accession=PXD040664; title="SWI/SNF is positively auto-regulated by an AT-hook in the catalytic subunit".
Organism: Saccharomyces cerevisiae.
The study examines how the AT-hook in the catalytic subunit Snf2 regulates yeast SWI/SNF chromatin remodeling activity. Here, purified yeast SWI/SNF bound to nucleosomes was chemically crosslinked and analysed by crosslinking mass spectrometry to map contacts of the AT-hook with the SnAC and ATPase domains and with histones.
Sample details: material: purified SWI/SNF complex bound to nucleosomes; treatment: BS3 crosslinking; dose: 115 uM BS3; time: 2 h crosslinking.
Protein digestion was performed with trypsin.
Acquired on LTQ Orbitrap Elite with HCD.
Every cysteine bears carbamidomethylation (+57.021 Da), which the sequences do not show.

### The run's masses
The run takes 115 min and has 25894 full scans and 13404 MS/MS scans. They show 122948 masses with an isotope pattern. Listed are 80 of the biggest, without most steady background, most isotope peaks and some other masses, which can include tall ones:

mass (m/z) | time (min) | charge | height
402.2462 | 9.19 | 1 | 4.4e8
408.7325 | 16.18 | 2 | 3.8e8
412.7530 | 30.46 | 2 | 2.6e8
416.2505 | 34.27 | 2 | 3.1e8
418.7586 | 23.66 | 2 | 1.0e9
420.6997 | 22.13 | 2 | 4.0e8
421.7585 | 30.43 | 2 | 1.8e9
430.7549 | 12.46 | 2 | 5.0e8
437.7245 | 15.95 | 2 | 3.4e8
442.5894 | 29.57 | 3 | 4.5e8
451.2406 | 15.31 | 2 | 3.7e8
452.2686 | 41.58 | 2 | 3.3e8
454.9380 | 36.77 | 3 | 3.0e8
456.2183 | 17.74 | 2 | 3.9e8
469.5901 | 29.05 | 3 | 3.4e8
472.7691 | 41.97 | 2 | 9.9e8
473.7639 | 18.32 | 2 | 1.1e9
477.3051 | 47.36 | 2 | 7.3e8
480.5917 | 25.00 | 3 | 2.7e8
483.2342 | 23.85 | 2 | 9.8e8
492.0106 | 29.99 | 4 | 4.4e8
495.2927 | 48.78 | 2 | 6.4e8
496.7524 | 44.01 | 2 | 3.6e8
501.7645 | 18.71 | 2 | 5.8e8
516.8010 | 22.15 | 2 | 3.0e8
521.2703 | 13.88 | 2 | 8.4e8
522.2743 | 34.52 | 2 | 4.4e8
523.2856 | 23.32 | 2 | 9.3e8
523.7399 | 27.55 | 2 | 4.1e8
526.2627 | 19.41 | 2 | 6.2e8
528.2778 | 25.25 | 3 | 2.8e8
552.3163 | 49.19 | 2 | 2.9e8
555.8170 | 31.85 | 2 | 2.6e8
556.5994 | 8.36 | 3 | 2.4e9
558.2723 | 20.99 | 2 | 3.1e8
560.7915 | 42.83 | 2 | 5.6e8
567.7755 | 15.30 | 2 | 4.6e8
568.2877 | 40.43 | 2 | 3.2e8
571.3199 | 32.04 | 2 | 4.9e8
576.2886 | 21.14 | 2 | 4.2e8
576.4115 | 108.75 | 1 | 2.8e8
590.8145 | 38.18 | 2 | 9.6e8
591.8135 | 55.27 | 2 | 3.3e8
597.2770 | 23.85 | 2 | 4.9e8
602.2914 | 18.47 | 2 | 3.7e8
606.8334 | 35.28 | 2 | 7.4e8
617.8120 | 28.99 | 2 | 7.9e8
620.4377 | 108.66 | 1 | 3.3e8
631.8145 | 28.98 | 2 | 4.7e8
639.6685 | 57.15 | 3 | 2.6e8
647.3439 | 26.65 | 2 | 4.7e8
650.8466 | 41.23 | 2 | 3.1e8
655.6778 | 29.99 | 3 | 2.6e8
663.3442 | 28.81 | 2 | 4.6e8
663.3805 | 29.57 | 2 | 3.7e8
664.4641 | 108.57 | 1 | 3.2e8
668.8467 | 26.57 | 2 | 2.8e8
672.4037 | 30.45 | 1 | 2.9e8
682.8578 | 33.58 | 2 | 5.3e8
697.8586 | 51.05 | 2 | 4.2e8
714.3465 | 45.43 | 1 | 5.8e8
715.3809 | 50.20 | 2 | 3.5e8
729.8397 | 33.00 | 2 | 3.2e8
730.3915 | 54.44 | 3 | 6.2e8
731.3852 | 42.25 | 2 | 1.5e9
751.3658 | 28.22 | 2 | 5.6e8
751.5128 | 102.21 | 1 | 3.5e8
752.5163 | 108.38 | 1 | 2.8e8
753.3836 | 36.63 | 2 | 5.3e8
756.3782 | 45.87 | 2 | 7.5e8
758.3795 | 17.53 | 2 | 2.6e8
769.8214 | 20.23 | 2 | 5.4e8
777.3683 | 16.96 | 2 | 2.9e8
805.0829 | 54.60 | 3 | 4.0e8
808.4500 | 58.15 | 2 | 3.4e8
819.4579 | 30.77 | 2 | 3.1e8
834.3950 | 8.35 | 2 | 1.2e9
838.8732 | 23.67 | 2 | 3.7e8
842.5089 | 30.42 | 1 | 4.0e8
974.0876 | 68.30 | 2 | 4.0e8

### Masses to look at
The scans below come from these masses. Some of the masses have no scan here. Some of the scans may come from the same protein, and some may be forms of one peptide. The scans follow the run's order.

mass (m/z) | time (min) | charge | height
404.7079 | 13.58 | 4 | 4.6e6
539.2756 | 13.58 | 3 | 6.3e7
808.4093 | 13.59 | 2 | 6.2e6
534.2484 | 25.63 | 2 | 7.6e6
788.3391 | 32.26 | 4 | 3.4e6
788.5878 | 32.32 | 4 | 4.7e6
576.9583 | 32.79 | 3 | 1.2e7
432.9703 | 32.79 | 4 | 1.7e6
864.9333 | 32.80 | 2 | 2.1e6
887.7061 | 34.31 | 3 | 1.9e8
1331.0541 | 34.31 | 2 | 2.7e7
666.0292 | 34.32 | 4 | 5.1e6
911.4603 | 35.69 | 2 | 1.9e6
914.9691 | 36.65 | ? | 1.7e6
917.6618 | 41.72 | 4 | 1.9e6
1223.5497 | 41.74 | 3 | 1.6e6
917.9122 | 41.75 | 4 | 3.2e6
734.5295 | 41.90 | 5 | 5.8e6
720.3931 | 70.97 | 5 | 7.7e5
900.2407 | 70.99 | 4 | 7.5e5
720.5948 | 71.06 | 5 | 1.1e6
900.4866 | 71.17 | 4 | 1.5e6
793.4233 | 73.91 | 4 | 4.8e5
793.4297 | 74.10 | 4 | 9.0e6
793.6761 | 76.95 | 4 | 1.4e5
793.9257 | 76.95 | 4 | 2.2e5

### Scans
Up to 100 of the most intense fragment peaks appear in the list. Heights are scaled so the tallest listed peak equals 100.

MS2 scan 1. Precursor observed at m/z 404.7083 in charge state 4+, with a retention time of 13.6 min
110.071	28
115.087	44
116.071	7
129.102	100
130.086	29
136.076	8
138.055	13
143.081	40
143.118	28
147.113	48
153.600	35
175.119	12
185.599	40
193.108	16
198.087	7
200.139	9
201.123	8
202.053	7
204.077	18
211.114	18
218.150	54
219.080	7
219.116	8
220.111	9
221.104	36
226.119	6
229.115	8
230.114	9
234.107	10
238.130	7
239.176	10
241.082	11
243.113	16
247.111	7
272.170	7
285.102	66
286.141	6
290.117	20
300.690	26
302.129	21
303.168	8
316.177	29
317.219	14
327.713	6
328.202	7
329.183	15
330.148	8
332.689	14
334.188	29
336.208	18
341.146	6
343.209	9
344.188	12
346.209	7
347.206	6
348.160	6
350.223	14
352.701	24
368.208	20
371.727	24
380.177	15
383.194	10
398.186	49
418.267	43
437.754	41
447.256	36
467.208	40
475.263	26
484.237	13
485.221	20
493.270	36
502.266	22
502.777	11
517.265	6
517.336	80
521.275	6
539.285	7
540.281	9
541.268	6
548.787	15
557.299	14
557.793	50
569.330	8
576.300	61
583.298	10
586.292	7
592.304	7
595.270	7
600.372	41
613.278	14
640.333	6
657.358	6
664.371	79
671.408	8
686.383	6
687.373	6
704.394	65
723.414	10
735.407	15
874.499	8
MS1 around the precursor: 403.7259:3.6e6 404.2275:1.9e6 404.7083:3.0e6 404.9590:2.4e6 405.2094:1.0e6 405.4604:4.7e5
Interpreted peaks: 147.113 [y1 +K]; 218.150 [y2 +A]; 346.209 [y3 +Q]; 447.256 [y4 +T]; 576.300 [y5 +E]; 704.394 [y6 +K]; 352.701 [y6 2+]; 874.499 [y8 +GI]; 437.754 [y8 2+]; 285.102 [b2 +HM[Oxidation]]; 398.186 [b3 +I]; 485.221 [b4 +S]; 243.113 [b4 2+]; 613.278 [b5 +Q]; 129.102 [y1-H2O]; 130.086 [y1-NH3]; 200.139 [y2-H2O]; 201.123 [y2-NH3]; 329.183 [y3-NH3]; 686.383 [y6-H2O]; 687.373 [y6-NH3]; 344.188 [y6-NH3 2+]; 493.270 [y9-H2O 2+]; 557.299 [y10-H2O 2+]; 557.793 [y10-NH3 2+]; 657.358 [y12-H2O 2+]; 221.104 [b2-CH4SO]; 334.188 [b3-CH4SO]; 380.177 [b3-H2O]; 467.208 [b4-H2O]; 234.107 [b4-H2O 2+]; 595.270 [b5-H2O]; 330.148 [internal-M[Oxidation]IS-H2O]; 348.160 [internal-M[Oxidation]IS]; 110.071 [H immonium]
Putative peptide: HM[Oxidation]ISQEGIKETQAK
Match confidence: 0.98
Source protein: SWI/SNF chromatin-remodeling complex subunit SWI1 (SWI1, P09547)

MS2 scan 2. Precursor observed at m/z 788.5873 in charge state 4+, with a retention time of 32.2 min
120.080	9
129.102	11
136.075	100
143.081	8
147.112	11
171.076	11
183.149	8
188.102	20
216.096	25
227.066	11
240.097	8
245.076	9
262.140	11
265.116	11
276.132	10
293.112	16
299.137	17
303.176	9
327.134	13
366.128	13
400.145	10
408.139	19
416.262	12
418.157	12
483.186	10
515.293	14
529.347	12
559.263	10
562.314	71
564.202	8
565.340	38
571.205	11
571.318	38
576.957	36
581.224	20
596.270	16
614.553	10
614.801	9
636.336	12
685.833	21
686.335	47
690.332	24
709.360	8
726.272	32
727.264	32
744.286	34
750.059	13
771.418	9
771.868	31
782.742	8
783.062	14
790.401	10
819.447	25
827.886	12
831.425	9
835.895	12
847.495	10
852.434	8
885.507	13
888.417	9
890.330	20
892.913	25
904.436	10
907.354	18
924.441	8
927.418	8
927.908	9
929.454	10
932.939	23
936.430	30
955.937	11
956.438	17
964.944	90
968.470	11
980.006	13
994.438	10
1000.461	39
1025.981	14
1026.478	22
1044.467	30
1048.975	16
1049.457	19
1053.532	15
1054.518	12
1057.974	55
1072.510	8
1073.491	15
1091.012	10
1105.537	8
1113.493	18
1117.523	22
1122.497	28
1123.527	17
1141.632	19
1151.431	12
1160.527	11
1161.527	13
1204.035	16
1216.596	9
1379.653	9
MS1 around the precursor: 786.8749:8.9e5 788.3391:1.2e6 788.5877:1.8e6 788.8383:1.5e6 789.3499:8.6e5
Interpreted peaks: 147.112 [y1 +K]; 262.140 [y2 +D]; 636.336 [y5 +KM[Oxidation]V]; 888.417 [y7 +HD]; 1117.523 [y9 +TQ]; 559.263 [y9 2+]; 1216.596 [y10 +V]; 1379.653 [y11 +Y]; 690.332 [y11 2+]; 771.868 [y12 2+ +Y]; 835.895 [y13 2+ +Q]; 892.913 [y14 2+ +N]; 936.430 [y15 2+ +S]; 964.944 [y16 2+ +G]; 1000.461 [y17 2+ +A]; 1057.974 [y18 2+ +D]; 1122.497 [y19 2+ +E]; 1204.035 [y20 2+ +Y]; 216.096 [b2 +NT]; 418.157 [b4 +SD]; 581.224 [b5 +Y]; 744.286 [b6 +Y]; 907.354 [b7 +Y]; 1151.431 [b9 +ED]; 129.102 [y1-H2O]; 1053.532 [y9-CH4SO]; 904.436 [y15-CH4SO 2+]; 927.418 [y15-H2O 2+]; 927.908 [y15-NH3 2+]; 932.939 [y16-CH4SO 2+]; 955.937 [y16-H2O 2+]; 956.438 [y16-NH3 2+]; 1025.981 [y18-CH4SO 2+]; 1048.975 [y18-H2O 2+]; 1049.457 [y18-NH3 2+]; 1113.493 [y19-H2O 2+]; 400.145 [b4-H2O]; 564.202 [b5-NH3]; 726.272 [b6-H2O]; 727.264 [b6-NH3]; 890.330 [b7-NH3]; 188.102 [a2]; 227.066 [internal-ED-H2O]; 245.076 [internal-ED]; 265.116 [internal-YE-CO]; 293.112 [internal-YE]; 299.137 [internal-YY-CO]; 327.134 [internal-YY]; 366.128 [internal-SDY]; 408.139 [internal-YED]; 571.205 [internal-YYED]; 136.075 [Y immonium]; 1026.478 [y18-CH4SO 2+ M+1]
Putative peptide: NTSDYYYEDAGSNQYYVTQHDKM[Oxidation]VDK via the M+1 peak
Match confidence: 0.99
Source protein: SWI/SNF chromatin-remodeling complex subunit SWI1 (SWI1, P09547)

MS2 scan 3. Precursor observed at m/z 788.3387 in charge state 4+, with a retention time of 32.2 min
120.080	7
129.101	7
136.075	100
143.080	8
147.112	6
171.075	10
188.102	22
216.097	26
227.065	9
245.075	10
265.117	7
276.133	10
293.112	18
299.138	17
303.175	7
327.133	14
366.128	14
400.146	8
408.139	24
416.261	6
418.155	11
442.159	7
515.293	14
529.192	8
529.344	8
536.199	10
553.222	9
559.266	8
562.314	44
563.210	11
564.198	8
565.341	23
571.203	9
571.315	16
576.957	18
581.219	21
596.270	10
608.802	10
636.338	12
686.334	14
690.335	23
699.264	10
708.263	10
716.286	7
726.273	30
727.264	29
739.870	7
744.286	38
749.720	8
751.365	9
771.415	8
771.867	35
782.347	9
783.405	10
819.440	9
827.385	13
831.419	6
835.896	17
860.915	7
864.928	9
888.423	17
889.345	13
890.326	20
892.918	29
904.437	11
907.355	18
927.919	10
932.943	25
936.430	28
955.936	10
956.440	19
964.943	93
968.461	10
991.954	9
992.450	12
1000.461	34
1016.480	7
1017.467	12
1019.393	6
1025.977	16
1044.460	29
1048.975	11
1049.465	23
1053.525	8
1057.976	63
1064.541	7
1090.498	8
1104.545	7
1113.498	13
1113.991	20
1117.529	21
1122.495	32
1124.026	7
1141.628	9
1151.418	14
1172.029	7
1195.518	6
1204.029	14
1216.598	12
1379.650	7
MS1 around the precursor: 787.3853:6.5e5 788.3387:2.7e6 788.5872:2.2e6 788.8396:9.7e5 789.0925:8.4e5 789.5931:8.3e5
Interpreted peaks: 147.112 [y1 +K]; 636.338 [y5]; 751.365 [y6 +D]; 888.423 [y7 +H]; 1016.480 [y8 +Q]; 1117.529 [y9 +T]; 559.266 [y9 2+]; 1216.598 [y10 +V]; 608.802 [y10 2+]; 1379.650 [y11 +Y]; 690.335 [y11 2+]; 771.867 [y12 2+ +Y]; 835.896 [y13 2+ +Q]; 892.918 [y14 2+ +N]; 936.430 [y15 2+ +S]; 964.943 [y16 2+ +G]; 1000.461 [y17 2+ +A]; 1057.976 [y18 2+ +D]; 1122.495 [y19 2+ +E]; 1204.029 [y20 2+ +Y]; 216.097 [b2 +NT]; 418.155 [b4 +SD]; 581.219 [b5 +Y]; 744.286 [b6 +Y]; 907.355 [b7 +Y]; 1151.418 [b9 +ED]; 129.101 [y1-H2O]; 1053.525 [y9-CH4SO]; 739.870 [y12-CH4SO 2+]; 827.385 [y13-NH3 2+]; 860.915 [y14-CH4SO 2+]; 904.437 [y15-CH4SO 2+]; 927.919 [y15-NH3 2+]; 932.943 [y16-CH4SO 2+]; 955.936 [y16-H2O 2+]; 956.440 [y16-NH3 2+]; 968.461 [y17-CH4SO 2+]; 991.954 [y17-NH3 2+]; 1025.977 [y18-CH4SO 2+]; 1048.975 [y18-H2O 2+]; 1049.465 [y18-NH3 2+]; 1090.498 [y19-CH4SO 2+]; 1113.498 [y19-H2O 2+]; 1113.991 [y19-NH3 2+]; 1172.029 [y20-CH4SO 2+]; 1195.518 [y20-NH3 2+]; 400.146 [b4-H2O]; 563.210 [b5-H2O]; 564.198 [b5-NH3]; 726.273 [b6-H2O]; 890.326 [b7-NH3]; 188.102 [a2]; 553.222 [a5]; 716.286 [a6]; 227.065 [internal-ED-H2O]; 245.075 [internal-ED]; 265.117 [internal-YE-CO]; 293.112 [internal-YE]; 299.138 [internal-YY-CO]; 327.133 [internal-YY]; 366.128 [internal-SDY]; 408.139 [internal-YED]; 442.159 [internal-DYY]; 529.192 [internal-SDYY]; 571.203 [internal-YYED]; 136.075 [Y immonium]; 992.450 [y17-NH3 2+ M+1]
Putative peptide: NTSDYYYEDAGSNQYYVTQHDKM[Oxidation]VDK
Match confidence: 0.99
Source protein: SWI/SNF chromatin-remodeling complex subunit SWI1 (SWI1, P09547)

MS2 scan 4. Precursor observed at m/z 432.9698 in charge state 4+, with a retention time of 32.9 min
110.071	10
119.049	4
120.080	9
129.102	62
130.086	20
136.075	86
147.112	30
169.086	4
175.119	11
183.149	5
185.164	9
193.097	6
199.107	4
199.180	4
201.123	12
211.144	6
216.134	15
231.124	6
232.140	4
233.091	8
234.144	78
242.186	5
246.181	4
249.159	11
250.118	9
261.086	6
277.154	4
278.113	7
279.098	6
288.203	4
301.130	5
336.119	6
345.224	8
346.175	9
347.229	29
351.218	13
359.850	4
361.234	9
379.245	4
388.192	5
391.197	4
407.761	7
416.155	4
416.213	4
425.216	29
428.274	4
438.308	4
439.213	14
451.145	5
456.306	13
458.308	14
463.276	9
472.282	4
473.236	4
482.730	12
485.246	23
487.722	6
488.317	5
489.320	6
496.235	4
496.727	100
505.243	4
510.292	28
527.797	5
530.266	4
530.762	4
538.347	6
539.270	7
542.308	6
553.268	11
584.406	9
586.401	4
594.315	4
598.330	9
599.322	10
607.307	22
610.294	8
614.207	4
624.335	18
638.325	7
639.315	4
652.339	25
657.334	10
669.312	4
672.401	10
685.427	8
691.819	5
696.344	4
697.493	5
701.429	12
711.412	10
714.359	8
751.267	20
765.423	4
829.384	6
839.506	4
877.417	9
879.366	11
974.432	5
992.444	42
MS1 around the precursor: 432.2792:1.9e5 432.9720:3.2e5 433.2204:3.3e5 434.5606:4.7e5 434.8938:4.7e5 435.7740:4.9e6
Interpreted peaks: 147.112 [y1 +K]; 234.144 [y2 +S]; 347.229 [y3 +I]; 510.292 [y4 +Y]; 624.335 [y5 +N]; 242.186 [b2 +LK]; 379.245 [b3 +H]; 542.308 [b4 +Y]; 657.334 [b5 +N[Deamidated]]; 714.359 [b6 +G]; 877.417 [b7 +Y]; 439.213 [b7 2+]; 992.444 [b8 +D]; 496.727 [b8 2+]; 553.268 [b9 2+ +I]; 610.294 [b10 2+ +N]; 691.819 [b11 2+ +Y]; 129.102 [y1-H2O]; 130.086 [y1-NH3]; 216.134 [y2-H2O]; 607.307 [y5-NH3]; 361.234 [b3-H2O]; 696.344 [b6-H2O]; 974.432 [b8-H2O]; 487.722 [b8-H2O 2+]; 201.123 [internal-IS]; 249.159 [internal-YI-CO]; 250.118 [internal-NY-CO]; 277.154 [internal-YI]; 278.113 [internal-NY]; 279.098 [internal-YN[Deamidated]]; 301.130 [internal-HY]; 336.119 [internal-YN[Deamidated]G]; 391.197 [internal-INY]; 416.155 [internal-HYN[Deamidated]]; 451.145 [internal-N[Deamidated]GYD]; 110.071 [H immonium]; 136.075 [Y immonium]
Putative peptide: LKHYN[Deamidated]GYDINYISK
Match confidence: 0.99
Source protein: SWI/SNF chromatin-remodeling complex subunit SWI1 (SWI1, P09547)

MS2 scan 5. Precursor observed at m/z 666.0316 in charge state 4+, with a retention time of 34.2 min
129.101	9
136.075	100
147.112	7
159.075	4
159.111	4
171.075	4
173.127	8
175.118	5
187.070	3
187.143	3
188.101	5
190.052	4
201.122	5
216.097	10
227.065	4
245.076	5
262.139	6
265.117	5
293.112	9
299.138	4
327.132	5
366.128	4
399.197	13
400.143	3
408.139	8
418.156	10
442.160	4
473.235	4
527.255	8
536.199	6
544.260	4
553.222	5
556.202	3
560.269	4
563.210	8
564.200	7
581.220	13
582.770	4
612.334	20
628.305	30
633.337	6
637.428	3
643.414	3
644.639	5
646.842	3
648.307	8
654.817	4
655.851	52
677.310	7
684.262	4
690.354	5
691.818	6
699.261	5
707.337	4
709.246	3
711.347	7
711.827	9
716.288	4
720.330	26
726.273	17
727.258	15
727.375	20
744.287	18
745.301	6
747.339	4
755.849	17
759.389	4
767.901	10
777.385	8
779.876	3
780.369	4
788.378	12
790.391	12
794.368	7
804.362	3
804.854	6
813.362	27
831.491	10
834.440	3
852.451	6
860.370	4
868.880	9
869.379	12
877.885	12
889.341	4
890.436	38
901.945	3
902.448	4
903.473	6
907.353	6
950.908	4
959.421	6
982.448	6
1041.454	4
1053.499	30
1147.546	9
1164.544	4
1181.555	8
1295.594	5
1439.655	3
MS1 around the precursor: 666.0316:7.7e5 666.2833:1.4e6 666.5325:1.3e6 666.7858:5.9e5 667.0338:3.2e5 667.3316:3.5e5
Against scan 3, the neutral mass is about 489.23 Da lighter. Recurring here: that scan's b2, b4, b5, b6, b7 and y1. Shifted by that mass: that scan's y6 to 262.139 (y2 here), y7 to 399.197 (y3 here), y8 to 527.255 (y4 here), y9 to 628.305 (y5 here), y10 to 727.375 (y6 here).
Interpreted peaks: 147.112 [y1 +K]; 262.139 [y2 +D]; 399.197 [y3 +H]; 527.255 [y4 +Q]; 628.305 [y5 +T]; 727.375 [y6 +V]; 890.436 [y7 +Y]; 1053.499 [y8 +Y]; 1181.555 [y9 +Q]; 1295.594 [y10 +N]; 648.307 [y10 2+]; 691.818 [y11 2+ +S]; 1439.655 [y12 +G]; 720.330 [y12 2+]; 755.849 [y13 2+ +A]; 813.362 [y14 2+ +D]; 877.885 [y15 2+ +E]; 959.421 [y16 2+ +Y]; 216.097 [b2 +NT]; 418.156 [b4 +SD]; 581.220 [b5 +Y]; 744.287 [b6 +Y]; 907.353 [b7 +Y]; 129.101 [y1-H2O]; 1164.544 [y9-NH3]; 582.770 [y9-NH3 2+]; 711.827 [y12-NH3 2+]; 747.339 [y13-NH3 2+]; 804.362 [y14-H2O 2+]; 804.854 [y14-NH3 2+]; 868.880 [y15-H2O 2+]; 869.379 [y15-NH3 2+]; 950.908 [y16-NH3 2+]; 400.143 [b4-H2O]; 563.210 [b5-H2O]; 564.200 [b5-NH3]; 726.273 [b6-H2O]; 727.258 [b6-NH3]; 889.341 [b7-H2O]; 188.101 [a2]; 553.222 [a5]; 716.288 [a6]; 159.075 [internal-DA-CO]; 173.127 [internal-VT-CO]; 187.070 [internal-DA]; 201.122 [internal-VT]; 227.065 [internal-ED-H2O]; 245.076 [internal-ED]; 265.117 [internal-YE-CO]; 293.112 [internal-YE]; 299.138 [internal-YY-CO]; 327.132 [internal-YY]; 366.128 [internal-SDY]; 408.139 [internal-YED]; 442.160 [internal-DYY]; 136.075 [Y immonium]
Putative peptide: NTSDYYYEDAGSNQYYVTQHDK
Match confidence: 0.99
Source protein: SWI/SNF chromatin-remodeling complex subunit SWI1 (SWI1, P09547)

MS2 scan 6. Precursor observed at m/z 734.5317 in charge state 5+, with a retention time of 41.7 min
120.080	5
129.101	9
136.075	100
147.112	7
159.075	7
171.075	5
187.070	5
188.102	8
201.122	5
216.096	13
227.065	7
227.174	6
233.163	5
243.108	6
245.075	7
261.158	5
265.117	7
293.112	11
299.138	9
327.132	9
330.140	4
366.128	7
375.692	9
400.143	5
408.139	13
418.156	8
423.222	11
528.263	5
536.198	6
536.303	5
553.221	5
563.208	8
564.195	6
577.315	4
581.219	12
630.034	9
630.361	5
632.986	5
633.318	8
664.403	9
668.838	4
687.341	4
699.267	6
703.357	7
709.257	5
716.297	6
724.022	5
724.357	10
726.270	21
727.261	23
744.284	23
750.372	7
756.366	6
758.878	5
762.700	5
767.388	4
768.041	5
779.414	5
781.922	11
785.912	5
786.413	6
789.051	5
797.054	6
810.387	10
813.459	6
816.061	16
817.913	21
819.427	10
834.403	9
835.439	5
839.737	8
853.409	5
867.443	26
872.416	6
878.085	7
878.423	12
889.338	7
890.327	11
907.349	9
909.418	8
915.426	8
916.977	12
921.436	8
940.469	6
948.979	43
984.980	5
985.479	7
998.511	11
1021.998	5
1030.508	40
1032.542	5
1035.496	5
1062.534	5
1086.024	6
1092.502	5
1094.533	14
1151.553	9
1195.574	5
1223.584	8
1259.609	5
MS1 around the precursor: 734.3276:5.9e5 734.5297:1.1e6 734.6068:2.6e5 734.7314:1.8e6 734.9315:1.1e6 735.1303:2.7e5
Interpreted peaks: 147.112 [y1 +K]; 423.222 [y3 +FE]; 536.303 [y4 +I]; 664.403 [y5 +K]; 577.315 [y9 2+]; 703.357 [y11 2+ +HD]; 767.388 [y12 2+ +Q]; 817.913 [y13 2+ +T]; 867.443 [y14 2+ +V]; 948.979 [y15 2+ +Y]; 632.986 [y15 3+]; 1030.508 [y16 2+ +Y]; 687.341 [y16 3+]; 1094.533 [y17 2+ +Q]; 1151.553 [y18 2+ +N]; 768.041 [y18 3+]; 797.054 [y19 3+ +S]; 1223.584 [y20 2+ +G]; 816.061 [y20 3+]; 839.737 [y21 3+ +A]; 878.085 [y22 3+ +D]; 216.096 [b2 +NT]; 418.156 [b4 +SD]; 581.219 [b5 +Y]; 744.284 [b6 +Y]; 907.349 [b7 +Y]; 129.101 [y1-H2O]; 758.878 [y12-NH3 2+]; 785.912 [y13-CH4SO 2+]; 916.977 [y15-CH4SO 2+]; 940.469 [y15-NH3 2+]; 998.511 [y16-CH4SO 2+]; 1021.998 [y16-NH3 2+]; 1062.534 [y17-CH4SO 2+]; 1086.024 [y17-NH3 2+]; 400.143 [b4-H2O]; 563.208 [b5-H2O]; 564.195 [b5-NH3]; 726.270 [b6-H2O]; 727.261 [b6-NH3]; 889.338 [b7-H2O]; 890.327 [b7-NH3]; 188.102 [a2]; 553.221 [a5]; 159.075 [internal-DA-CO]; 187.070 [internal-DA]; 201.122 [internal-VT]; 227.065 [internal-ED-H2O]; 233.163 [internal-IF-CO]; 243.108 [internal-NQ]; 245.075 [internal-ED]; 261.158 [internal-IF]; 265.117 [internal-YE-CO]; 293.112 [internal-YE]; 299.138 [internal-YY-CO]; 327.132 [internal-YY]; 330.140 [internal-SNQ]; 366.128 [internal-SDY]; 408.139 [internal-YED]; 120.080 [F immonium]; 136.075 [Y immonium]; 633.318 [y15 3+ M+1]; 786.413 [y13-CH4SO 2+ M+1]; 878.423 [y22 3+ M+1]
Putative peptide: NTSDYYYEDAGSNQYYVTQHDKM[Oxidation]VDKIFEK via the M+1 peak
Match confidence: 0.98
Source protein: SWI/SNF chromatin-remodeling complex subunit SWI1 (SWI1, P09547)

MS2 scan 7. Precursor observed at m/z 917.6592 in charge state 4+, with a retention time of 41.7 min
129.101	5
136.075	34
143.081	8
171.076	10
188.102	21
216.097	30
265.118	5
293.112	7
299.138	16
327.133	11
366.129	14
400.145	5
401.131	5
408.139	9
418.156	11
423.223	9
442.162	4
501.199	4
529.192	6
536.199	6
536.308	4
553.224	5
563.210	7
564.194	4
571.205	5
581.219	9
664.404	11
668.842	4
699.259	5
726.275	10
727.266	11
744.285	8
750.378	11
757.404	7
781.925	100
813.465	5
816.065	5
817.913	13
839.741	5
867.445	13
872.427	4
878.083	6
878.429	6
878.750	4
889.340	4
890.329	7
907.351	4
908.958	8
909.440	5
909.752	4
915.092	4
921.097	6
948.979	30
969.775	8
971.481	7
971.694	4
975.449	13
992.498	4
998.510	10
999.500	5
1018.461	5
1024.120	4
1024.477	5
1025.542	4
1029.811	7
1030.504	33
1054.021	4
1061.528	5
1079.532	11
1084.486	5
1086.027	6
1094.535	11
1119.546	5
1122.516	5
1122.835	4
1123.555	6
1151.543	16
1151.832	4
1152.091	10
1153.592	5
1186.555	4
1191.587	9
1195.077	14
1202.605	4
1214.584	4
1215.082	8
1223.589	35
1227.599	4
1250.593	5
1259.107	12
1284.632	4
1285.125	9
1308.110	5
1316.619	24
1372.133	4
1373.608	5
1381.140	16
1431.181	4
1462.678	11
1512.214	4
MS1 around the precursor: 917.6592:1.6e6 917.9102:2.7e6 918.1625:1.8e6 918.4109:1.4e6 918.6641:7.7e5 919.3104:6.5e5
Against scan 3, the neutral mass is about 517.28 Da heavier. The peaks in common include scan 3's b2, b4, b5, b6 and b7. Moved by the same mass, divided by the ion's charge: scan 3's y1 to 664.404 (y5 here), y9 2+ to 817.913 (y13 2+ here), y10 2+ to 867.445 (y14 2+ here), y11 2+ to 948.979 (y15 2+ here), y12 2+ to 1030.504 (y16 2+ here).
Interpreted peaks: 423.223 [y3 +FEK]; 536.308 [y4 +I]; 664.404 [y5 +K]; 1025.542 [y8 +M[Oxidation]VD]; 817.913 [y13 2+]; 867.445 [y14 2+ +V]; 948.979 [y15 2+ +Y]; 1030.504 [y16 2+ +Y]; 1094.535 [y17 2+ +Q]; 1195.077 [y19 2+ +SN]; 1223.589 [y20 2+ +G]; 816.065 [y20 3+]; 1259.107 [y21 2+ +A]; 839.741 [y21 3+]; 1316.619 [y22 2+ +D]; 878.083 [y22 3+]; 1381.140 [y23 2+ +E]; 921.097 [y23 3+]; 1462.678 [y24 2+ +Y]; 975.449 [y24 3+]; 1029.811 [y25 3+ +Y]; 1122.516 [y27 3+ +DY]; 216.097 [b2 +NT]; 418.156 [b4 +SD]; 581.219 [b5 +Y]; 744.285 [b6 +Y]; 907.351 [b7 +Y]; 129.101 [y1-H2O]; 998.510 [y16-CH4SO 2+]; 1086.027 [y17-NH3 2+]; 1186.555 [y19-NH3 2+]; 1191.587 [y20-CH4SO 2+]; 1214.584 [y20-H2O 2+]; 1215.082 [y20-NH3 2+]; 1250.593 [y21-NH3 2+]; 1308.110 [y22-NH3 2+]; 1372.133 [y23-H2O 2+]; 400.145 [b4-H2O]; 401.131 [b4-NH3]; 563.210 [b5-H2O]; 564.194 [b5-NH3]; 726.275 [b6-H2O]; 727.266 [b6-NH3]; 889.340 [b7-H2O]; 890.329 [b7-NH3]; 188.102 [a2]; 553.224 [a5]; 265.118 [internal-YE-CO]; 293.112 [internal-YE]; 299.138 [internal-YY-CO]; 327.133 [internal-YY]; 366.129 [internal-SDY]; 408.139 [internal-YED]; 442.162 [internal-DYY]; 529.192 [internal-SDYY]; 571.205 [internal-YYED]; 136.075 [Y immonium]
Putative peptide: NTSDYYYEDAGSNQYYVTQHDKM[Oxidation]VDKIFEK
Match confidence: 0.99
Source protein: SWI/SNF chromatin-remodeling complex subunit SWI1 (SWI1, P09547)

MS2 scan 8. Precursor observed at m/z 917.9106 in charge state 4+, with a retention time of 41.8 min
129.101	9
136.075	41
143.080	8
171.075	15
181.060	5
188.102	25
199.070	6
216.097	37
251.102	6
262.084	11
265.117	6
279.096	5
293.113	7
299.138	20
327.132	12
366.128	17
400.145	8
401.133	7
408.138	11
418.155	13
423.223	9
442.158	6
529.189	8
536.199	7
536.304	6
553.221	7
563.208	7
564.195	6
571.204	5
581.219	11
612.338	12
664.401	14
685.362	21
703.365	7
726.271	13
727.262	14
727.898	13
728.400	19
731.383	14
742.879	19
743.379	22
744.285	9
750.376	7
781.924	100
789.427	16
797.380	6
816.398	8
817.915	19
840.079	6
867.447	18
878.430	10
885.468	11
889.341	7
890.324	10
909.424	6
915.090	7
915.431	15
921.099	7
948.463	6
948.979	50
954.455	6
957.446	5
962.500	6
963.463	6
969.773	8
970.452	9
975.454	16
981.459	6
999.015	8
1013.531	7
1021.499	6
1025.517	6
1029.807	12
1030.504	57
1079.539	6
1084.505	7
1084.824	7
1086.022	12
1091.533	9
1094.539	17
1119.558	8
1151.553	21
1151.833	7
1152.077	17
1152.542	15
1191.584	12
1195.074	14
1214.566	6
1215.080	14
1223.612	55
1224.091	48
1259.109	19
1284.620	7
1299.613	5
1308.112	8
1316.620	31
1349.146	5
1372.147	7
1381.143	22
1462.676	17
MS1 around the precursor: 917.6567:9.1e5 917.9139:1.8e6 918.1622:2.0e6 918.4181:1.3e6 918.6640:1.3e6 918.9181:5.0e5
Interpreted peaks: 423.223 [y3 +FEK]; 536.304 [y4 +I]; 664.401 [y5 +K]; 1025.517 [y8 +M[Oxidation]VD]; 703.365 [y11 2+ +HDK]; 817.915 [y13 2+ +TQ]; 867.447 [y14 2+ +V]; 948.979 [y15 2+ +Y]; 1030.504 [y16 2+ +Y]; 1094.539 [y17 2+ +Q]; 1151.553 [y18 2+ +N]; 1195.074 [y19 2+ +S]; 1259.109 [y21 2+ +AG]; 1316.620 [y22 2+ +D]; 1381.143 [y23 2+ +E]; 921.099 [y23 3+]; 1462.676 [y24 2+ +Y]; 975.454 [y24 3+]; 1029.807 [y25 3+ +Y]; 216.097 [b2 +NT]; 418.155 [b4 +SD]; 581.219 [b5 +Y]; 744.285 [b6 +Y]; 129.101 [y1-H2O]; 1021.499 [y16-H2O 2+]; 1086.022 [y17-NH3 2+]; 1119.558 [y18-CH4SO 2+]; 1214.566 [y20-H2O 2+]; 1215.080 [y20-NH3 2+]; 1284.620 [y22-CH4SO 2+]; 1308.112 [y22-NH3 2+]; 1349.146 [y23-CH4SO 2+]; 1372.147 [y23-H2O 2+]; 199.070 [b2-NH3]; 400.145 [b4-H2O]; 401.133 [b4-NH3]; 563.208 [b5-H2O]; 564.195 [b5-NH3]; 726.271 [b6-H2O]; 727.262 [b6-NH3]; 889.341 [b7-H2O]; 890.324 [b7-NH3]; 188.102 [a2]; 553.221 [a5]; 251.102 [internal-DY-CO]; 265.117 [internal-YE-CO]; 279.096 [internal-DY]; 293.113 [internal-YE]; 299.138 [internal-YY-CO]; 327.132 [internal-YY]; 366.128 [internal-SDY]; 408.138 [internal-YED]; 442.158 [internal-DYY]; 529.189 [internal-SDYY]; 571.204 [internal-YYED]; 136.075 [Y immonium]
Putative peptide: NTSDYYYEDAGSNQYYVTQHDKM[Oxidation]VDKIFEK via the M+1 peak
Match confidence: 0.99
Source protein: SWI/SNF chromatin-remodeling complex subunit SWI1 (SWI1, P09547)

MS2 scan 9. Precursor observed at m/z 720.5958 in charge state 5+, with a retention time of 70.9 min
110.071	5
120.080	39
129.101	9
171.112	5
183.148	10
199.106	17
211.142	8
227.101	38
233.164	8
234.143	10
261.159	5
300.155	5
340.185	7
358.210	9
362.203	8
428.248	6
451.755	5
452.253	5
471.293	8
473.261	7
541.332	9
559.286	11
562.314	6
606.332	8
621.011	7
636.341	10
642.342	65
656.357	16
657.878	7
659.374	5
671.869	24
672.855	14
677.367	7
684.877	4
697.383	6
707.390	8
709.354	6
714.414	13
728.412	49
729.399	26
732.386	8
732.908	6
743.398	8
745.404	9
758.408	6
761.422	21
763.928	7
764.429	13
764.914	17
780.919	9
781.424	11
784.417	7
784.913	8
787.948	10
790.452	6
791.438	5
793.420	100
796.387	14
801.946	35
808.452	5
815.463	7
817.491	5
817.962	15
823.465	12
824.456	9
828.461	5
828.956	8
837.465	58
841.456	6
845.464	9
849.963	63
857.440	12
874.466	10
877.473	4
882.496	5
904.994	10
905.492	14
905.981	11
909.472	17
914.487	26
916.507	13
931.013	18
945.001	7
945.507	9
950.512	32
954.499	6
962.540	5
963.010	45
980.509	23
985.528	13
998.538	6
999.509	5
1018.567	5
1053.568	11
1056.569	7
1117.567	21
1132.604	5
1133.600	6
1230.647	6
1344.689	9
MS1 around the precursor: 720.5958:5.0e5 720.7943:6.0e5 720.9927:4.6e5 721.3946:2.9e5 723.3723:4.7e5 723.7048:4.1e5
Interpreted peaks: 234.143 [y2 +SK]; 362.203 [y3 +Q]; 562.314 [y5 +SL]; 709.354 [y6 +M[Oxidation]]; 796.387 [y7 +S]; 909.472 [y8 +L]; 980.509 [y9 +A]; 1117.567 [y10 +H]; 559.286 [y10 2+]; 1230.647 [y11 +L]; 1344.689 [y12 +N]; 672.855 [y12 2+]; 729.399 [y13 2+ +I]; 764.914 [y14 2+ +A]; 793.420 [y15 2+ +G]; 849.963 [y16 2+ +L]; 914.487 [y17 2+ +E]; 963.010 [y18 2+ +P]; 642.342 [y18 3+]; 998.538 [y19 2+ +A]; 171.112 [b2 +IG]; 300.155 [b3 +E]; 428.248 [b4 +K]; 541.332 [b5 +I]; 656.357 [b6 +D]; 743.398 [b7 +S]; 857.440 [b8 +N]; 985.528 [b9 +K]; 671.869 [b12 2+ +PIF]; 728.412 [b13 2+ +L]; 801.946 [b14 2+ +F]; 837.465 [b15 2+ +A]; 950.512 [b17 2+ +PE]; 129.101 [y1-H2O]; 732.386 [y7-CH4SO]; 916.507 [y9-CH4SO]; 1053.568 [y10-CH4SO]; 732.908 [y14-CH4SO 2+]; 761.422 [y15-CH4SO 2+]; 784.417 [y15-H2O 2+]; 784.913 [y15-NH3 2+]; 817.962 [y16-CH4SO 2+]; 841.456 [y16-NH3 2+]; 905.981 [y17-NH3 2+]; 931.013 [y18-CH4SO 2+]; 954.499 [y18-NH3 2+]; 828.461 [b15-H2O 2+]; 828.956 [b15-NH3 2+]; 877.473 [b16-NH3 2+]; 183.148 [internal-PI-CO]; 199.106 [internal-PE-CO]; 211.142 [internal-PI]; 227.101 [internal-PE]; 233.164 [internal-IF-CO]; 261.159 [internal-IF]; 340.185 [internal-PEL]; 358.210 [internal-PIF]; 471.293 [internal-PIFL]; 110.071 [H immonium]; 120.080 [F immonium]
Putative peptide: IGEKIDSNKPIFLFAPELGAINLHALSM[Oxidation]SLQSK via the M+1 peak
Match confidence: 0.99
Source protein: SWI/SNF chromatin-remodeling complex subunit SWI1 (SWI1, P09547)

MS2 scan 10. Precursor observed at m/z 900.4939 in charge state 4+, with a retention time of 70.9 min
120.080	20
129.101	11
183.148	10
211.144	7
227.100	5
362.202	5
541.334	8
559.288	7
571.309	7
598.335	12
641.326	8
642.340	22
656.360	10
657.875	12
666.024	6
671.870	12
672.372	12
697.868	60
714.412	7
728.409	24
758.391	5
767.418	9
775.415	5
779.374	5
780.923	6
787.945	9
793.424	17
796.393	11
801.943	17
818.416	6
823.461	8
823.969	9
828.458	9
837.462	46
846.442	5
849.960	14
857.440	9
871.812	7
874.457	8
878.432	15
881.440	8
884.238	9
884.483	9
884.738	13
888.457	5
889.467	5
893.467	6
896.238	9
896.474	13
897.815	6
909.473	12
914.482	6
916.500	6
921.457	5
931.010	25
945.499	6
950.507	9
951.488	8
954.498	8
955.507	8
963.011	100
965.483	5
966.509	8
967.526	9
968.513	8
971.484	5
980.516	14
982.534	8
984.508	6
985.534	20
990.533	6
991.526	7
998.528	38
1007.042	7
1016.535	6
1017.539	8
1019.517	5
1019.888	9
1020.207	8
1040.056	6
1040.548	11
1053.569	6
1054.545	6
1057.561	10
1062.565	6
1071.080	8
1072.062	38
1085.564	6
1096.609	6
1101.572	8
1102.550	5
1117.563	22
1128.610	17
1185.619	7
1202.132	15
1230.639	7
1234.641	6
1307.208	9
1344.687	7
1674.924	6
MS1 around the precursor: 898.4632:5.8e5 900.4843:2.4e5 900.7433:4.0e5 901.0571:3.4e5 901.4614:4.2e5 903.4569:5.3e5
Interpreted peaks: 362.202 [y3 +QSK]; 796.393 [y7]; 909.473 [y8 +L]; 980.516 [y9 +A]; 1117.563 [y10 +H]; 559.288 [y10 2+]; 1230.639 [y11 +L]; 1344.687 [y12 +N]; 793.424 [y15 2+ +GAI]; 849.960 [y16 2+ +L]; 914.482 [y17 2+ +E]; 963.011 [y18 2+ +P]; 642.340 [y18 3+]; 998.528 [y19 2+ +A]; 666.024 [y19 3+]; 1072.062 [y20 2+ +F]; 1128.610 [y21 2+ +L]; 1202.132 [y22 2+ +F]; 1307.208 [y24 2+ +PI]; 871.812 [y24 3+]; 1019.888 [y28 3+]; 1057.561 [y29 3+ +I]; 541.334 [b5]; 656.360 [b6 +D]; 857.440 [b8 +SN]; 985.534 [b9 +K]; 598.335 [b11 2+ +PI]; 671.870 [b12 2+ +F]; 728.409 [b13 2+ +L]; 801.943 [b14 2+ +F]; 837.462 [b15 2+ +A]; 950.507 [b17 2+ +PE]; 1007.042 [b18 2+ +L]; 1071.080 [b20 2+ +GA]; 129.101 [y1-H2O]; 779.374 [y7-NH3]; 1053.569 [y10-CH4SO]; 931.010 [y18-CH4SO 2+]; 954.498 [y18-NH3 2+]; 1040.056 [y20-CH4SO 2+]; 1096.609 [y21-CH4SO 2+]; 967.526 [b9-H2O]; 968.513 [b9-NH3]; 828.458 [b15-H2O 2+]; 1062.565 [b20-NH3 2+]; 884.238 [precursor-CH4SO 4+]; 183.148 [internal-PI-CO]; 211.144 [internal-PI]; 227.100 [internal-PE]; 120.080 [F immonium]; 672.372 [b12 2+ M+1]; 884.483 [precursor-CH4SO 4+ M+1]; 884.738 [precursor-CH4SO 4+ M+2]
Putative peptide: IGEKIDSNKPIFLFAPELGAINLHALSM[Oxidation]SLQSK via the M+1 peak
Match confidence: 0.99
Source protein: SWI/SNF chromatin-remodeling complex subunit SWI1 (SWI1, P09547)

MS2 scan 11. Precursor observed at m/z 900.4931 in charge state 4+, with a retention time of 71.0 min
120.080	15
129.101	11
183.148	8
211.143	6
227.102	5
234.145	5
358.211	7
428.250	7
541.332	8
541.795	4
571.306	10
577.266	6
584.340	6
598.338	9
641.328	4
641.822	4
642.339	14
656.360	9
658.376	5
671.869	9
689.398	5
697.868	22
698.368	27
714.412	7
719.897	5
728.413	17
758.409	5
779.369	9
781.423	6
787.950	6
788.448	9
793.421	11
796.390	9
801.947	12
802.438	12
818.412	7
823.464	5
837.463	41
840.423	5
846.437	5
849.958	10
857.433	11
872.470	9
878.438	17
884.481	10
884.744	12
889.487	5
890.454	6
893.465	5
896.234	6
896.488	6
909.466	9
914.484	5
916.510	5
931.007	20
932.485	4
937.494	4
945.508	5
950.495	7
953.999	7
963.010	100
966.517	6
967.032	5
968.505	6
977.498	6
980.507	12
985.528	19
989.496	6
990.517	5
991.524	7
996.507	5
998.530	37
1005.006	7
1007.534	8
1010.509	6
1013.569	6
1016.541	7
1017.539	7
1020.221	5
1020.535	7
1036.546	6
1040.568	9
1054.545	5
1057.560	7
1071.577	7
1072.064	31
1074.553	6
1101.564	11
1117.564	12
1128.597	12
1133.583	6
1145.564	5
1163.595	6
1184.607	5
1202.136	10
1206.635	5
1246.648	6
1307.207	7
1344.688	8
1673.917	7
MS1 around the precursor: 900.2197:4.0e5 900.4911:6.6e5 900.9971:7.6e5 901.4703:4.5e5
Interpreted peaks: 234.145 [y2 +SK]; 796.390 [y7]; 909.466 [y8 +L]; 980.507 [y9 +A]; 1117.564 [y10 +H]; 1344.688 [y12 +NL]; 793.421 [y15 2+ +GAI]; 849.958 [y16 2+ +L]; 914.484 [y17 2+ +E]; 963.010 [y18 2+ +P]; 642.339 [y18 3+]; 998.530 [y19 2+ +A]; 1072.064 [y20 2+ +F]; 1128.597 [y21 2+ +L]; 1202.136 [y22 2+ +F]; 1307.207 [y24 2+ +PI]; 1057.560 [y29 3+]; 428.250 [b4]; 541.332 [b5 +I]; 656.360 [b6 +D]; 857.433 [b8 +SN]; 985.528 [b9 +K]; 541.795 [b10 2+ +P]; 598.338 [b11 2+ +I]; 671.869 [b12 2+ +F]; 728.413 [b13 2+ +L]; 801.947 [b14 2+ +F]; 1673.917 [b15 +A]; 837.463 [b15 2+]; 129.101 [y1-H2O]; 916.510 [y9-CH4SO]; 931.007 [y18-CH4SO 2+]; 953.999 [y18-H2O 2+]; 968.505 [b9-NH3]; 719.897 [b13-NH3 2+]; 183.148 [internal-PI-CO]; 211.143 [internal-PI]; 227.102 [internal-PE]; 358.211 [internal-PIF]; 689.398 [internal-PIFLFA]; 120.080 [F immonium]
Putative peptide: IGEKIDSNKPIFLFAPELGAINLHALSM[Oxidation]SLQSK via the M+1 peak
Match confidence: 0.99
Source protein: SWI/SNF chromatin-remodeling complex subunit SWI1 (SWI1, P09547)

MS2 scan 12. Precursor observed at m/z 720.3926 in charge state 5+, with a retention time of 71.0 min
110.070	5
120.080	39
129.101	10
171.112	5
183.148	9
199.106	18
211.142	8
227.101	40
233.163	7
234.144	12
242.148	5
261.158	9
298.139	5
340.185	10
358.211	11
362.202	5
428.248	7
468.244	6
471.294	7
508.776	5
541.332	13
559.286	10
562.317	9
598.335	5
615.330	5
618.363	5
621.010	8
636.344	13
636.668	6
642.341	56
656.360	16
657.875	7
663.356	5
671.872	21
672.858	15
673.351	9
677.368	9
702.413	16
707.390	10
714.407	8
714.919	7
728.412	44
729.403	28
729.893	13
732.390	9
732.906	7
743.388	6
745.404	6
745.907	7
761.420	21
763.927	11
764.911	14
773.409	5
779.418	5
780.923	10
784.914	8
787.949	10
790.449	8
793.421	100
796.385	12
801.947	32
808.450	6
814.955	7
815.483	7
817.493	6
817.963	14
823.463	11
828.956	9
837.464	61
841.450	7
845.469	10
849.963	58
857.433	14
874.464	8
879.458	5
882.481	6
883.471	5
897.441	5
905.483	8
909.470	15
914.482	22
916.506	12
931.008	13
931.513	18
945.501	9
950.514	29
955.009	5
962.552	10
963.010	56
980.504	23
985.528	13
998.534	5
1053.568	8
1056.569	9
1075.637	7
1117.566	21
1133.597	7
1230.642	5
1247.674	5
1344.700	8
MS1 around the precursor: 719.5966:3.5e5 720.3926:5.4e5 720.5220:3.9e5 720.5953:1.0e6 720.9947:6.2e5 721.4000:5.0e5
Interpreted peaks: 234.144 [y2 +SK]; 362.202 [y3 +Q]; 562.317 [y5 +SL]; 796.385 [y7 +SM[Oxidation]]; 909.470 [y8 +L]; 980.504 [y9 +A]; 1117.566 [y10 +H]; 559.286 [y10 2+]; 1230.642 [y11 +L]; 1344.700 [y12 +N]; 764.911 [y14 2+ +AI]; 793.421 [y15 2+ +G]; 849.963 [y16 2+ +L]; 914.482 [y17 2+ +E]; 963.010 [y18 2+ +P]; 642.341 [y18 3+]; 998.534 [y19 2+ +A]; 171.112 [b2 +IG]; 428.248 [b4 +EK]; 541.332 [b5 +I]; 656.360 [b6 +D]; 743.388 [b7 +S]; 857.433 [b8 +N]; 985.528 [b9 +K]; 598.335 [b11 2+ +PI]; 671.872 [b12 2+ +F]; 728.412 [b13 2+ +L]; 801.947 [b14 2+ +F]; 837.464 [b15 2+ +A]; 950.514 [b17 2+ +PE]; 129.101 [y1-H2O]; 732.390 [y7-CH4SO]; 845.469 [y8-CH4SO]; 916.506 [y9-CH4SO]; 1053.568 [y10-CH4SO]; 732.906 [y14-CH4SO 2+]; 761.420 [y15-CH4SO 2+]; 784.914 [y15-NH3 2+]; 817.963 [y16-CH4SO 2+]; 841.450 [y16-NH3 2+]; 882.481 [y17-CH4SO 2+]; 905.483 [y17-H2O 2+]; 931.008 [y18-CH4SO 2+]; 663.356 [b12-NH3 2+]; 828.956 [b15-NH3 2+]; 183.148 [internal-PI-CO]; 199.106 [internal-PE-CO]; 211.142 [internal-PI]; 227.101 [internal-PE]; 233.163 [internal-IF-CO]; 242.148 [internal-LQ]; 261.158 [internal-IF]; 298.139 [internal-APE]; 340.185 [internal-PEL]; 358.211 [internal-PIF]; 468.244 [internal-PELGA]; 471.294 [internal-PIFL]; 618.363 [internal-PIFLF]; 110.070 [H immonium]; 120.080 [F immonium]; 931.513 [y18-CH4SO 2+ M+1]
Putative peptide: IGEKIDSNKPIFLFAPELGAINLHALSM[Oxidation]SLQSK
Match confidence: 0.99
Source protein: SWI/SNF chromatin-remodeling complex subunit SWI1 (SWI1, P09547)

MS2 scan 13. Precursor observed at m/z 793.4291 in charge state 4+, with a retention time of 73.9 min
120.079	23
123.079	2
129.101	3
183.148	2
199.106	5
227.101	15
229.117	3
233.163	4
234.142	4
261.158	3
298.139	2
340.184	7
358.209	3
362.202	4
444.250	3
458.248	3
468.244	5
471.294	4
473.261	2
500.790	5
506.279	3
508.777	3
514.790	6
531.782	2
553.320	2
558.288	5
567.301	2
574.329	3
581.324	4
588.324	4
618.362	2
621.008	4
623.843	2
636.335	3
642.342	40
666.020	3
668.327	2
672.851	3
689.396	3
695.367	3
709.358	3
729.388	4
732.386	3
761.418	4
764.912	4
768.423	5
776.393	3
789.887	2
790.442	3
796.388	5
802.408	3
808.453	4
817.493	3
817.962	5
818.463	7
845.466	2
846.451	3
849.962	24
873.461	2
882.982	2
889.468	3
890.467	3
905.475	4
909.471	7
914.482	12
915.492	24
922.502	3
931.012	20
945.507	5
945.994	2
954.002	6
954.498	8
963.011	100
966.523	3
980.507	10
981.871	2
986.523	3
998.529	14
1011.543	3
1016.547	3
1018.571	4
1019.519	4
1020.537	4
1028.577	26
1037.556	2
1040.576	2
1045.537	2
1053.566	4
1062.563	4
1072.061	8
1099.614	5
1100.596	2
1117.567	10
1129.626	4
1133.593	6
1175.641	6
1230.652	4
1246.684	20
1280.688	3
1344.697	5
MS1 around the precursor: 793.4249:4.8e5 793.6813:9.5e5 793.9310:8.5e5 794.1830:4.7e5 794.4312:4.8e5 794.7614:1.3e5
Against scan 12, the neutral mass is about 427.24 Da lighter. The peaks in common include that scan's y11, y12, y14 2+, y16 2+, y17 2+, y18 2+, y18 3+ and y19 2+. Shifted by that mass, divided by the ion's charge: that scan's b6 to 229.117 (b2 here), b9 to 558.288 (b5 here), b12 2+ to 458.248 (b8 2+ here), b13 2+ to 514.790 (b9 2+ here), b14 2+ to 588.324 (b10 2+ here).
Interpreted peaks: 234.142 [y2 +SK]; 362.202 [y3 +Q]; 709.358 [y6 +M[Oxidation]SL]; 796.388 [y7 +S]; 909.471 [y8 +L]; 980.507 [y9 +A]; 1117.567 [y10 +H]; 1230.652 [y11 +L]; 1344.697 [y12 +N]; 672.851 [y12 2+]; 729.388 [y13 2+ +I]; 764.912 [y14 2+ +A]; 849.962 [y16 2+ +LG]; 914.482 [y17 2+ +E]; 963.011 [y18 2+ +P]; 642.342 [y18 3+]; 998.529 [y19 2+ +A]; 666.020 [y19 3+]; 1072.061 [y20 2+ +F]; 229.117 [b2 +ID]; 558.288 [b5 +SNK]; 768.423 [b7 +PI]; 915.492 [b8 +F]; 458.248 [b8 2+]; 1028.577 [b9 +L]; 514.790 [b9 2+]; 1175.641 [b10 +F]; 588.324 [b10 2+]; 1246.684 [b11 +A]; 623.843 [b11 2+]; 129.101 [y1-H2O]; 732.386 [y7-CH4SO]; 845.466 [y8-CH4SO]; 1053.566 [y10-CH4SO]; 1280.688 [y12-CH4SO]; 817.962 [y16-CH4SO 2+]; 931.012 [y18-CH4SO 2+]; 954.002 [y18-H2O 2+]; 954.498 [y18-NH3 2+]; 966.523 [y19-CH4SO 2+]; 298.139 [b3-H2O]; 1011.543 [b9-NH3]; 506.279 [b9-NH3 2+]; 1018.571 [b19-H2O 2+]; 199.106 [internal-PE-CO]; 227.101 [internal-PE]; 233.163 [internal-IF-CO]; 261.158 [internal-IF]; 340.184 [internal-PEL]; 358.209 [internal-PIF]; 468.244 [internal-PELGA]; 471.294 [internal-PIFL]; 581.324 [internal-PELGAI]; 618.362 [internal-PIFLF]; 689.396 [internal-PIFLFA]; 120.079 [F immonium]; 818.463 [y16-CH4SO 2+ M+1]
Putative peptide: IDSNKPIFLFAPELGAINLHALSM[Oxidation]SLQSK
Match confidence: 0.99
Source protein: SWI/SNF chromatin-remodeling complex subunit SWI1 (SWI1, P09547)

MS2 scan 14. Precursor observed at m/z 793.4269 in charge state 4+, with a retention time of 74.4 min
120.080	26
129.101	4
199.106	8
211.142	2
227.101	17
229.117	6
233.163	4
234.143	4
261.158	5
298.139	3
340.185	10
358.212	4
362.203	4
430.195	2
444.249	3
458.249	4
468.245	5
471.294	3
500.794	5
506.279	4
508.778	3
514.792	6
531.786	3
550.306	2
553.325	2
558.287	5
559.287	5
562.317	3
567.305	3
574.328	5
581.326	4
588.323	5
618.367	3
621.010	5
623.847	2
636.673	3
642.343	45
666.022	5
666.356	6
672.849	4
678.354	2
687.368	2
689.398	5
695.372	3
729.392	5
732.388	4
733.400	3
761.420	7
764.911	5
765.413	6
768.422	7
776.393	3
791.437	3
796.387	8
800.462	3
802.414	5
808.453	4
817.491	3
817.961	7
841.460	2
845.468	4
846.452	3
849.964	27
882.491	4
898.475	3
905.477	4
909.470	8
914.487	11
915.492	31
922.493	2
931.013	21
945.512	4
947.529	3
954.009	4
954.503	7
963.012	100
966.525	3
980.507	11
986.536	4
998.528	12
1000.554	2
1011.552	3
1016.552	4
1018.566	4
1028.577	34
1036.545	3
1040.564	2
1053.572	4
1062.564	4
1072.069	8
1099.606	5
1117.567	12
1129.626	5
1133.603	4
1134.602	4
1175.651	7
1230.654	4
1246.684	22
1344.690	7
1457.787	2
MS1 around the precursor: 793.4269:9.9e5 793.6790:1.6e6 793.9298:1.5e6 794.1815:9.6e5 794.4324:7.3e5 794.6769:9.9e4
Same precursor as scan 13. The peaks in common include that scan's y14 2+, y16 2+, y17 2+, y18 2+, y18 3+, y19 2+, y19 3+ and y20 2+.
Interpreted peaks: 234.143 [y2 +SK]; 362.203 [y3 +Q]; 562.317 [y5 +SL]; 796.387 [y7 +SM[Oxidation]]; 909.470 [y8 +L]; 980.507 [y9 +A]; 1117.567 [y10 +H]; 559.287 [y10 2+]; 1230.654 [y11 +L]; 1344.690 [y12 +N]; 672.849 [y12 2+]; 1457.787 [y13 +I]; 729.392 [y13 2+]; 764.911 [y14 2+ +A]; 849.964 [y16 2+ +LG]; 914.487 [y17 2+ +E]; 963.012 [y18 2+ +P]; 642.343 [y18 3+]; 998.528 [y19 2+ +A]; 666.022 [y19 3+]; 1072.069 [y20 2+ +F]; 229.117 [b2 +ID]; 430.195 [b4 +SN]; 558.287 [b5 +K]; 768.422 [b7 +PI]; 915.492 [b8 +F]; 458.249 [b8 2+]; 1028.577 [b9 +L]; 514.792 [b9 2+]; 1175.651 [b10 +F]; 588.323 [b10 2+]; 1246.684 [b11 +A]; 623.847 [b11 2+]; 129.101 [y1-H2O]; 732.388 [y7-CH4SO]; 845.468 [y8-CH4SO]; 1053.572 [y10-CH4SO]; 817.961 [y16-CH4SO 2+]; 882.491 [y17-CH4SO 2+]; 931.013 [y18-CH4SO 2+]; 954.009 [y18-H2O 2+]; 954.503 [y18-NH3 2+]; 966.525 [y19-CH4SO 2+]; 298.139 [b3-H2O]; 898.475 [b8-NH3]; 1011.552 [b9-NH3]; 506.279 [b9-NH3 2+]; 1018.566 [b19-H2O 2+]; 199.106 [internal-PE-CO]; 211.142 [internal-PI]; 227.101 [internal-PE]; 233.163 [internal-IF-CO]; 261.158 [internal-IF]; 340.185 [internal-PEL]; 358.212 [internal-PIF]; 468.245 [internal-PELGA]; 471.294 [internal-PIFL]; 581.326 [internal-PELGAI]; 618.367 [internal-PIFLF]; 689.398 [internal-PIFLFA]; 120.080 [F immonium]; 666.356 [y19 3+ M+1]; 765.413 [y14 2+ M+1]
Putative peptide: IDSNKPIFLFAPELGAINLHALSM[Oxidation]SLQSK
Match confidence: 0.99
Source protein: SWI/SNF chromatin-remodeling complex subunit SWI1 (SWI1, P09547)

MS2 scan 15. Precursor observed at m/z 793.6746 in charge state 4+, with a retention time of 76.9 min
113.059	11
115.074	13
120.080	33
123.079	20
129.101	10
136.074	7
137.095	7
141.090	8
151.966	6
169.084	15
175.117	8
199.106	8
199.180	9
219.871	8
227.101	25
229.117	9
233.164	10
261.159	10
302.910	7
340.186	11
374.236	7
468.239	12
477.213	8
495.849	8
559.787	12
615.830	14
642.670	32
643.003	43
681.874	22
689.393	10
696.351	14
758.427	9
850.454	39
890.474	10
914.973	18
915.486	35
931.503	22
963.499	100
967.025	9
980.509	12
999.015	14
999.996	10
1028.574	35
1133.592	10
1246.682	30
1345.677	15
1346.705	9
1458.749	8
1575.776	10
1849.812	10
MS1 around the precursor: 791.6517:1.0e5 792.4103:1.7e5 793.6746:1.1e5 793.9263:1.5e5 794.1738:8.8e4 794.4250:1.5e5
Relative to scan 13, this peptide measures about 0.98 Da heavier. The peaks in common include scan 13's b2, b8, b9, b11 and y9. Moved by the same mass, divided by the ion's charge: that scan's y12 to 1345.677, y16 2+ to 850.454, y17 2+ to 914.973, y18 2+ to 963.499, y18 3+ to 642.670.
Interpreted peaks: 980.509 [y9]; 615.830 [y11 2+ +LH]; 1345.677 [y12 +N[Deamidated]]; 1458.749 [y13 +I]; 850.454 [y16 2+ +LGA]; 914.973 [y17 2+ +E]; 963.499 [y18 2+ +P]; 642.670 [y18 3+]; 999.015 [y19 2+ +A]; 229.117 [b2 +ID]; 915.486 [b8]; 1028.574 [b9 +L]; 1246.682 [b11 +FA]; 129.101 [y1-H2O]; 931.503 [y18-CH4SO 2+]; 967.025 [y19-CH4SO 2+]; 199.106 [internal-PE-CO]; 227.101 [internal-PE]; 233.164 [internal-IF-CO]; 261.159 [internal-IF]; 340.186 [internal-PEL]; 120.080 [F immonium]; 643.003 [y18 3+ M+1]
Putative peptide: IDSNKPIFLFAPELGAIN[Deamidated]LHALSM[Oxidation]SLQSK
Match confidence: 0.85
Source protein: SWI/SNF chromatin-remodeling complex subunit SWI1 (SWI1, P09547)

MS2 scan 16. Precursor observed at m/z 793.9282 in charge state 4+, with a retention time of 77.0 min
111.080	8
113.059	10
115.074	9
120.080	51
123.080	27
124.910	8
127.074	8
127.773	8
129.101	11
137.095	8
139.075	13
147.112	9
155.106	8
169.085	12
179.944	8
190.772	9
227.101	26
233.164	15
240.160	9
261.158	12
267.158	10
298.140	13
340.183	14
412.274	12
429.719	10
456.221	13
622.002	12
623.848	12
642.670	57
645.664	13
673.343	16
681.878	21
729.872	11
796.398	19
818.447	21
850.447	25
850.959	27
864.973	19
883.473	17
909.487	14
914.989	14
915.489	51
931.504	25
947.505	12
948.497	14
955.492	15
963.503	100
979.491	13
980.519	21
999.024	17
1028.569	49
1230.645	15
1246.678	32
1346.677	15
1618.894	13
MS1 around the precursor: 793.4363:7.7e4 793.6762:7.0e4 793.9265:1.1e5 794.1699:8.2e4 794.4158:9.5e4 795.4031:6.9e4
Interpreted peaks: 147.112 [y1 +K]; 796.398 [y7]; 909.487 [y8 +L]; 980.519 [y9 +A]; 1230.645 [y11 +LH]; 673.343 [y12 2+ +N[Deamidated]]; 729.872 [y13 2+ +I]; 850.447 [y16 2+ +LGA]; 914.989 [y17 2+ +E]; 963.503 [y18 2+ +P]; 642.670 [y18 3+]; 999.024 [y19 2+ +A]; 915.489 [b8]; 1028.569 [b9 +L]; 1246.678 [b11 +FA]; 623.848 [b11 2+]; 129.101 [y1-H2O]; 931.504 [y18-CH4SO 2+]; 298.140 [b3-H2O]; 227.101 [internal-PE]; 233.164 [internal-IF-CO]; 261.158 [internal-IF]; 120.080 [F immonium]
Putative peptide: IDSNKPIFLFAPELGAIN[Deamidated]LHALSM[Oxidation]SLQSK via the M+1 peak
Match confidence: 0.90
Source protein: SWI/SNF chromatin-remodeling complex subunit SWI1 (SWI1, P09547)

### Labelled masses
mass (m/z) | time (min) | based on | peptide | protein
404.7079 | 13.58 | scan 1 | HM[Oxidation]ISQEGIKETQAK | SWI1
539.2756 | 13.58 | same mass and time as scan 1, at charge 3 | HM[Oxidation]ISQEGIKETQAK | SWI1
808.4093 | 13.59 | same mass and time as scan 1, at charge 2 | HM[Oxidation]ISQEGIKETQAK | SWI1
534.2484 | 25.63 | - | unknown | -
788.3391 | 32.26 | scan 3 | NTSDYYYEDAGSNQYYVTQHDKM[Oxidation]VDK | SWI1
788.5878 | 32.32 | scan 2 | NTSDYYYEDAGSNQYYVTQHDKM[Oxidation]VDK via the M+1 peak | SWI1
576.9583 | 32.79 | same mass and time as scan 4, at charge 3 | LKHYN[Deamidated]GYDINYISK | SWI1
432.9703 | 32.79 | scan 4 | LKHYN[Deamidated]GYDINYISK | SWI1
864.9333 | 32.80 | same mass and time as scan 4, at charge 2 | LKHYN[Deamidated]GYDINYISK | SWI1
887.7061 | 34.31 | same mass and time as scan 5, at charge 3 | NTSDYYYEDAGSNQYYVTQHDK | SWI1
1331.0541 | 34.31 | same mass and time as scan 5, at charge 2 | NTSDYYYEDAGSNQYYVTQHDK | SWI1
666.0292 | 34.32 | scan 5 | NTSDYYYEDAGSNQYYVTQHDK | SWI1
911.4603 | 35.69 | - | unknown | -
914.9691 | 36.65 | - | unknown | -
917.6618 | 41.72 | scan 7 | NTSDYYYEDAGSNQYYVTQHDKM[Oxidation]VDKIFEK | SWI1
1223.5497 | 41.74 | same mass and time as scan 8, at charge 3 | NTSDYYYEDAGSNQYYVTQHDKM[Oxidation]VDKIFEK via the M+1 peak | SWI1
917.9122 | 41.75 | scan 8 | NTSDYYYEDAGSNQYYVTQHDKM[Oxidation]VDKIFEK via the M+1 peak | SWI1
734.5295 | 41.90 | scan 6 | NTSDYYYEDAGSNQYYVTQHDKM[Oxidation]VDKIFEK via the M+1 peak | SWI1
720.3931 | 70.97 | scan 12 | IGEKIDSNKPIFLFAPELGAINLHALSM[Oxidation]SLQSK | SWI1
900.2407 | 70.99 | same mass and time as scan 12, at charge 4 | IGEKIDSNKPIFLFAPELGAINLHALSM[Oxidation]SLQSK | SWI1
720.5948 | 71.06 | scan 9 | IGEKIDSNKPIFLFAPELGAINLHALSM[Oxidation]SLQSK via the M+1 peak | SWI1
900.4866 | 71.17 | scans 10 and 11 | IGEKIDSNKPIFLFAPELGAINLHALSM[Oxidation]SLQSK via the M+1 peak | SWI1
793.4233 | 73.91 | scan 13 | IDSNKPIFLFAPELGAINLHALSM[Oxidation]SLQSK | SWI1
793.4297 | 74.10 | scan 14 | IDSNKPIFLFAPELGAINLHALSM[Oxidation]SLQSK | SWI1
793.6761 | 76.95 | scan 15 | IDSNKPIFLFAPELGAIN[Deamidated]LHALSM[Oxidation]SLQSK | SWI1
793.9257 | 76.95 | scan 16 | IDSNKPIFLFAPELGAIN[Deamidated]LHALSM[Oxidation]SLQSK via the M+1 peak | SWI1

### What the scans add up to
- Scans 1, 2, 3, 4, 5, 6, 7, 8, 9, 10, 11, 12, 13, 14, 15 and 16: 7 peptides of SWI/SNF chromatin-remodeling complex subunit SWI1 (SWI1, P09547). These scans cover residues 491-504, 671-717 and 773-802 of its 1314 residues.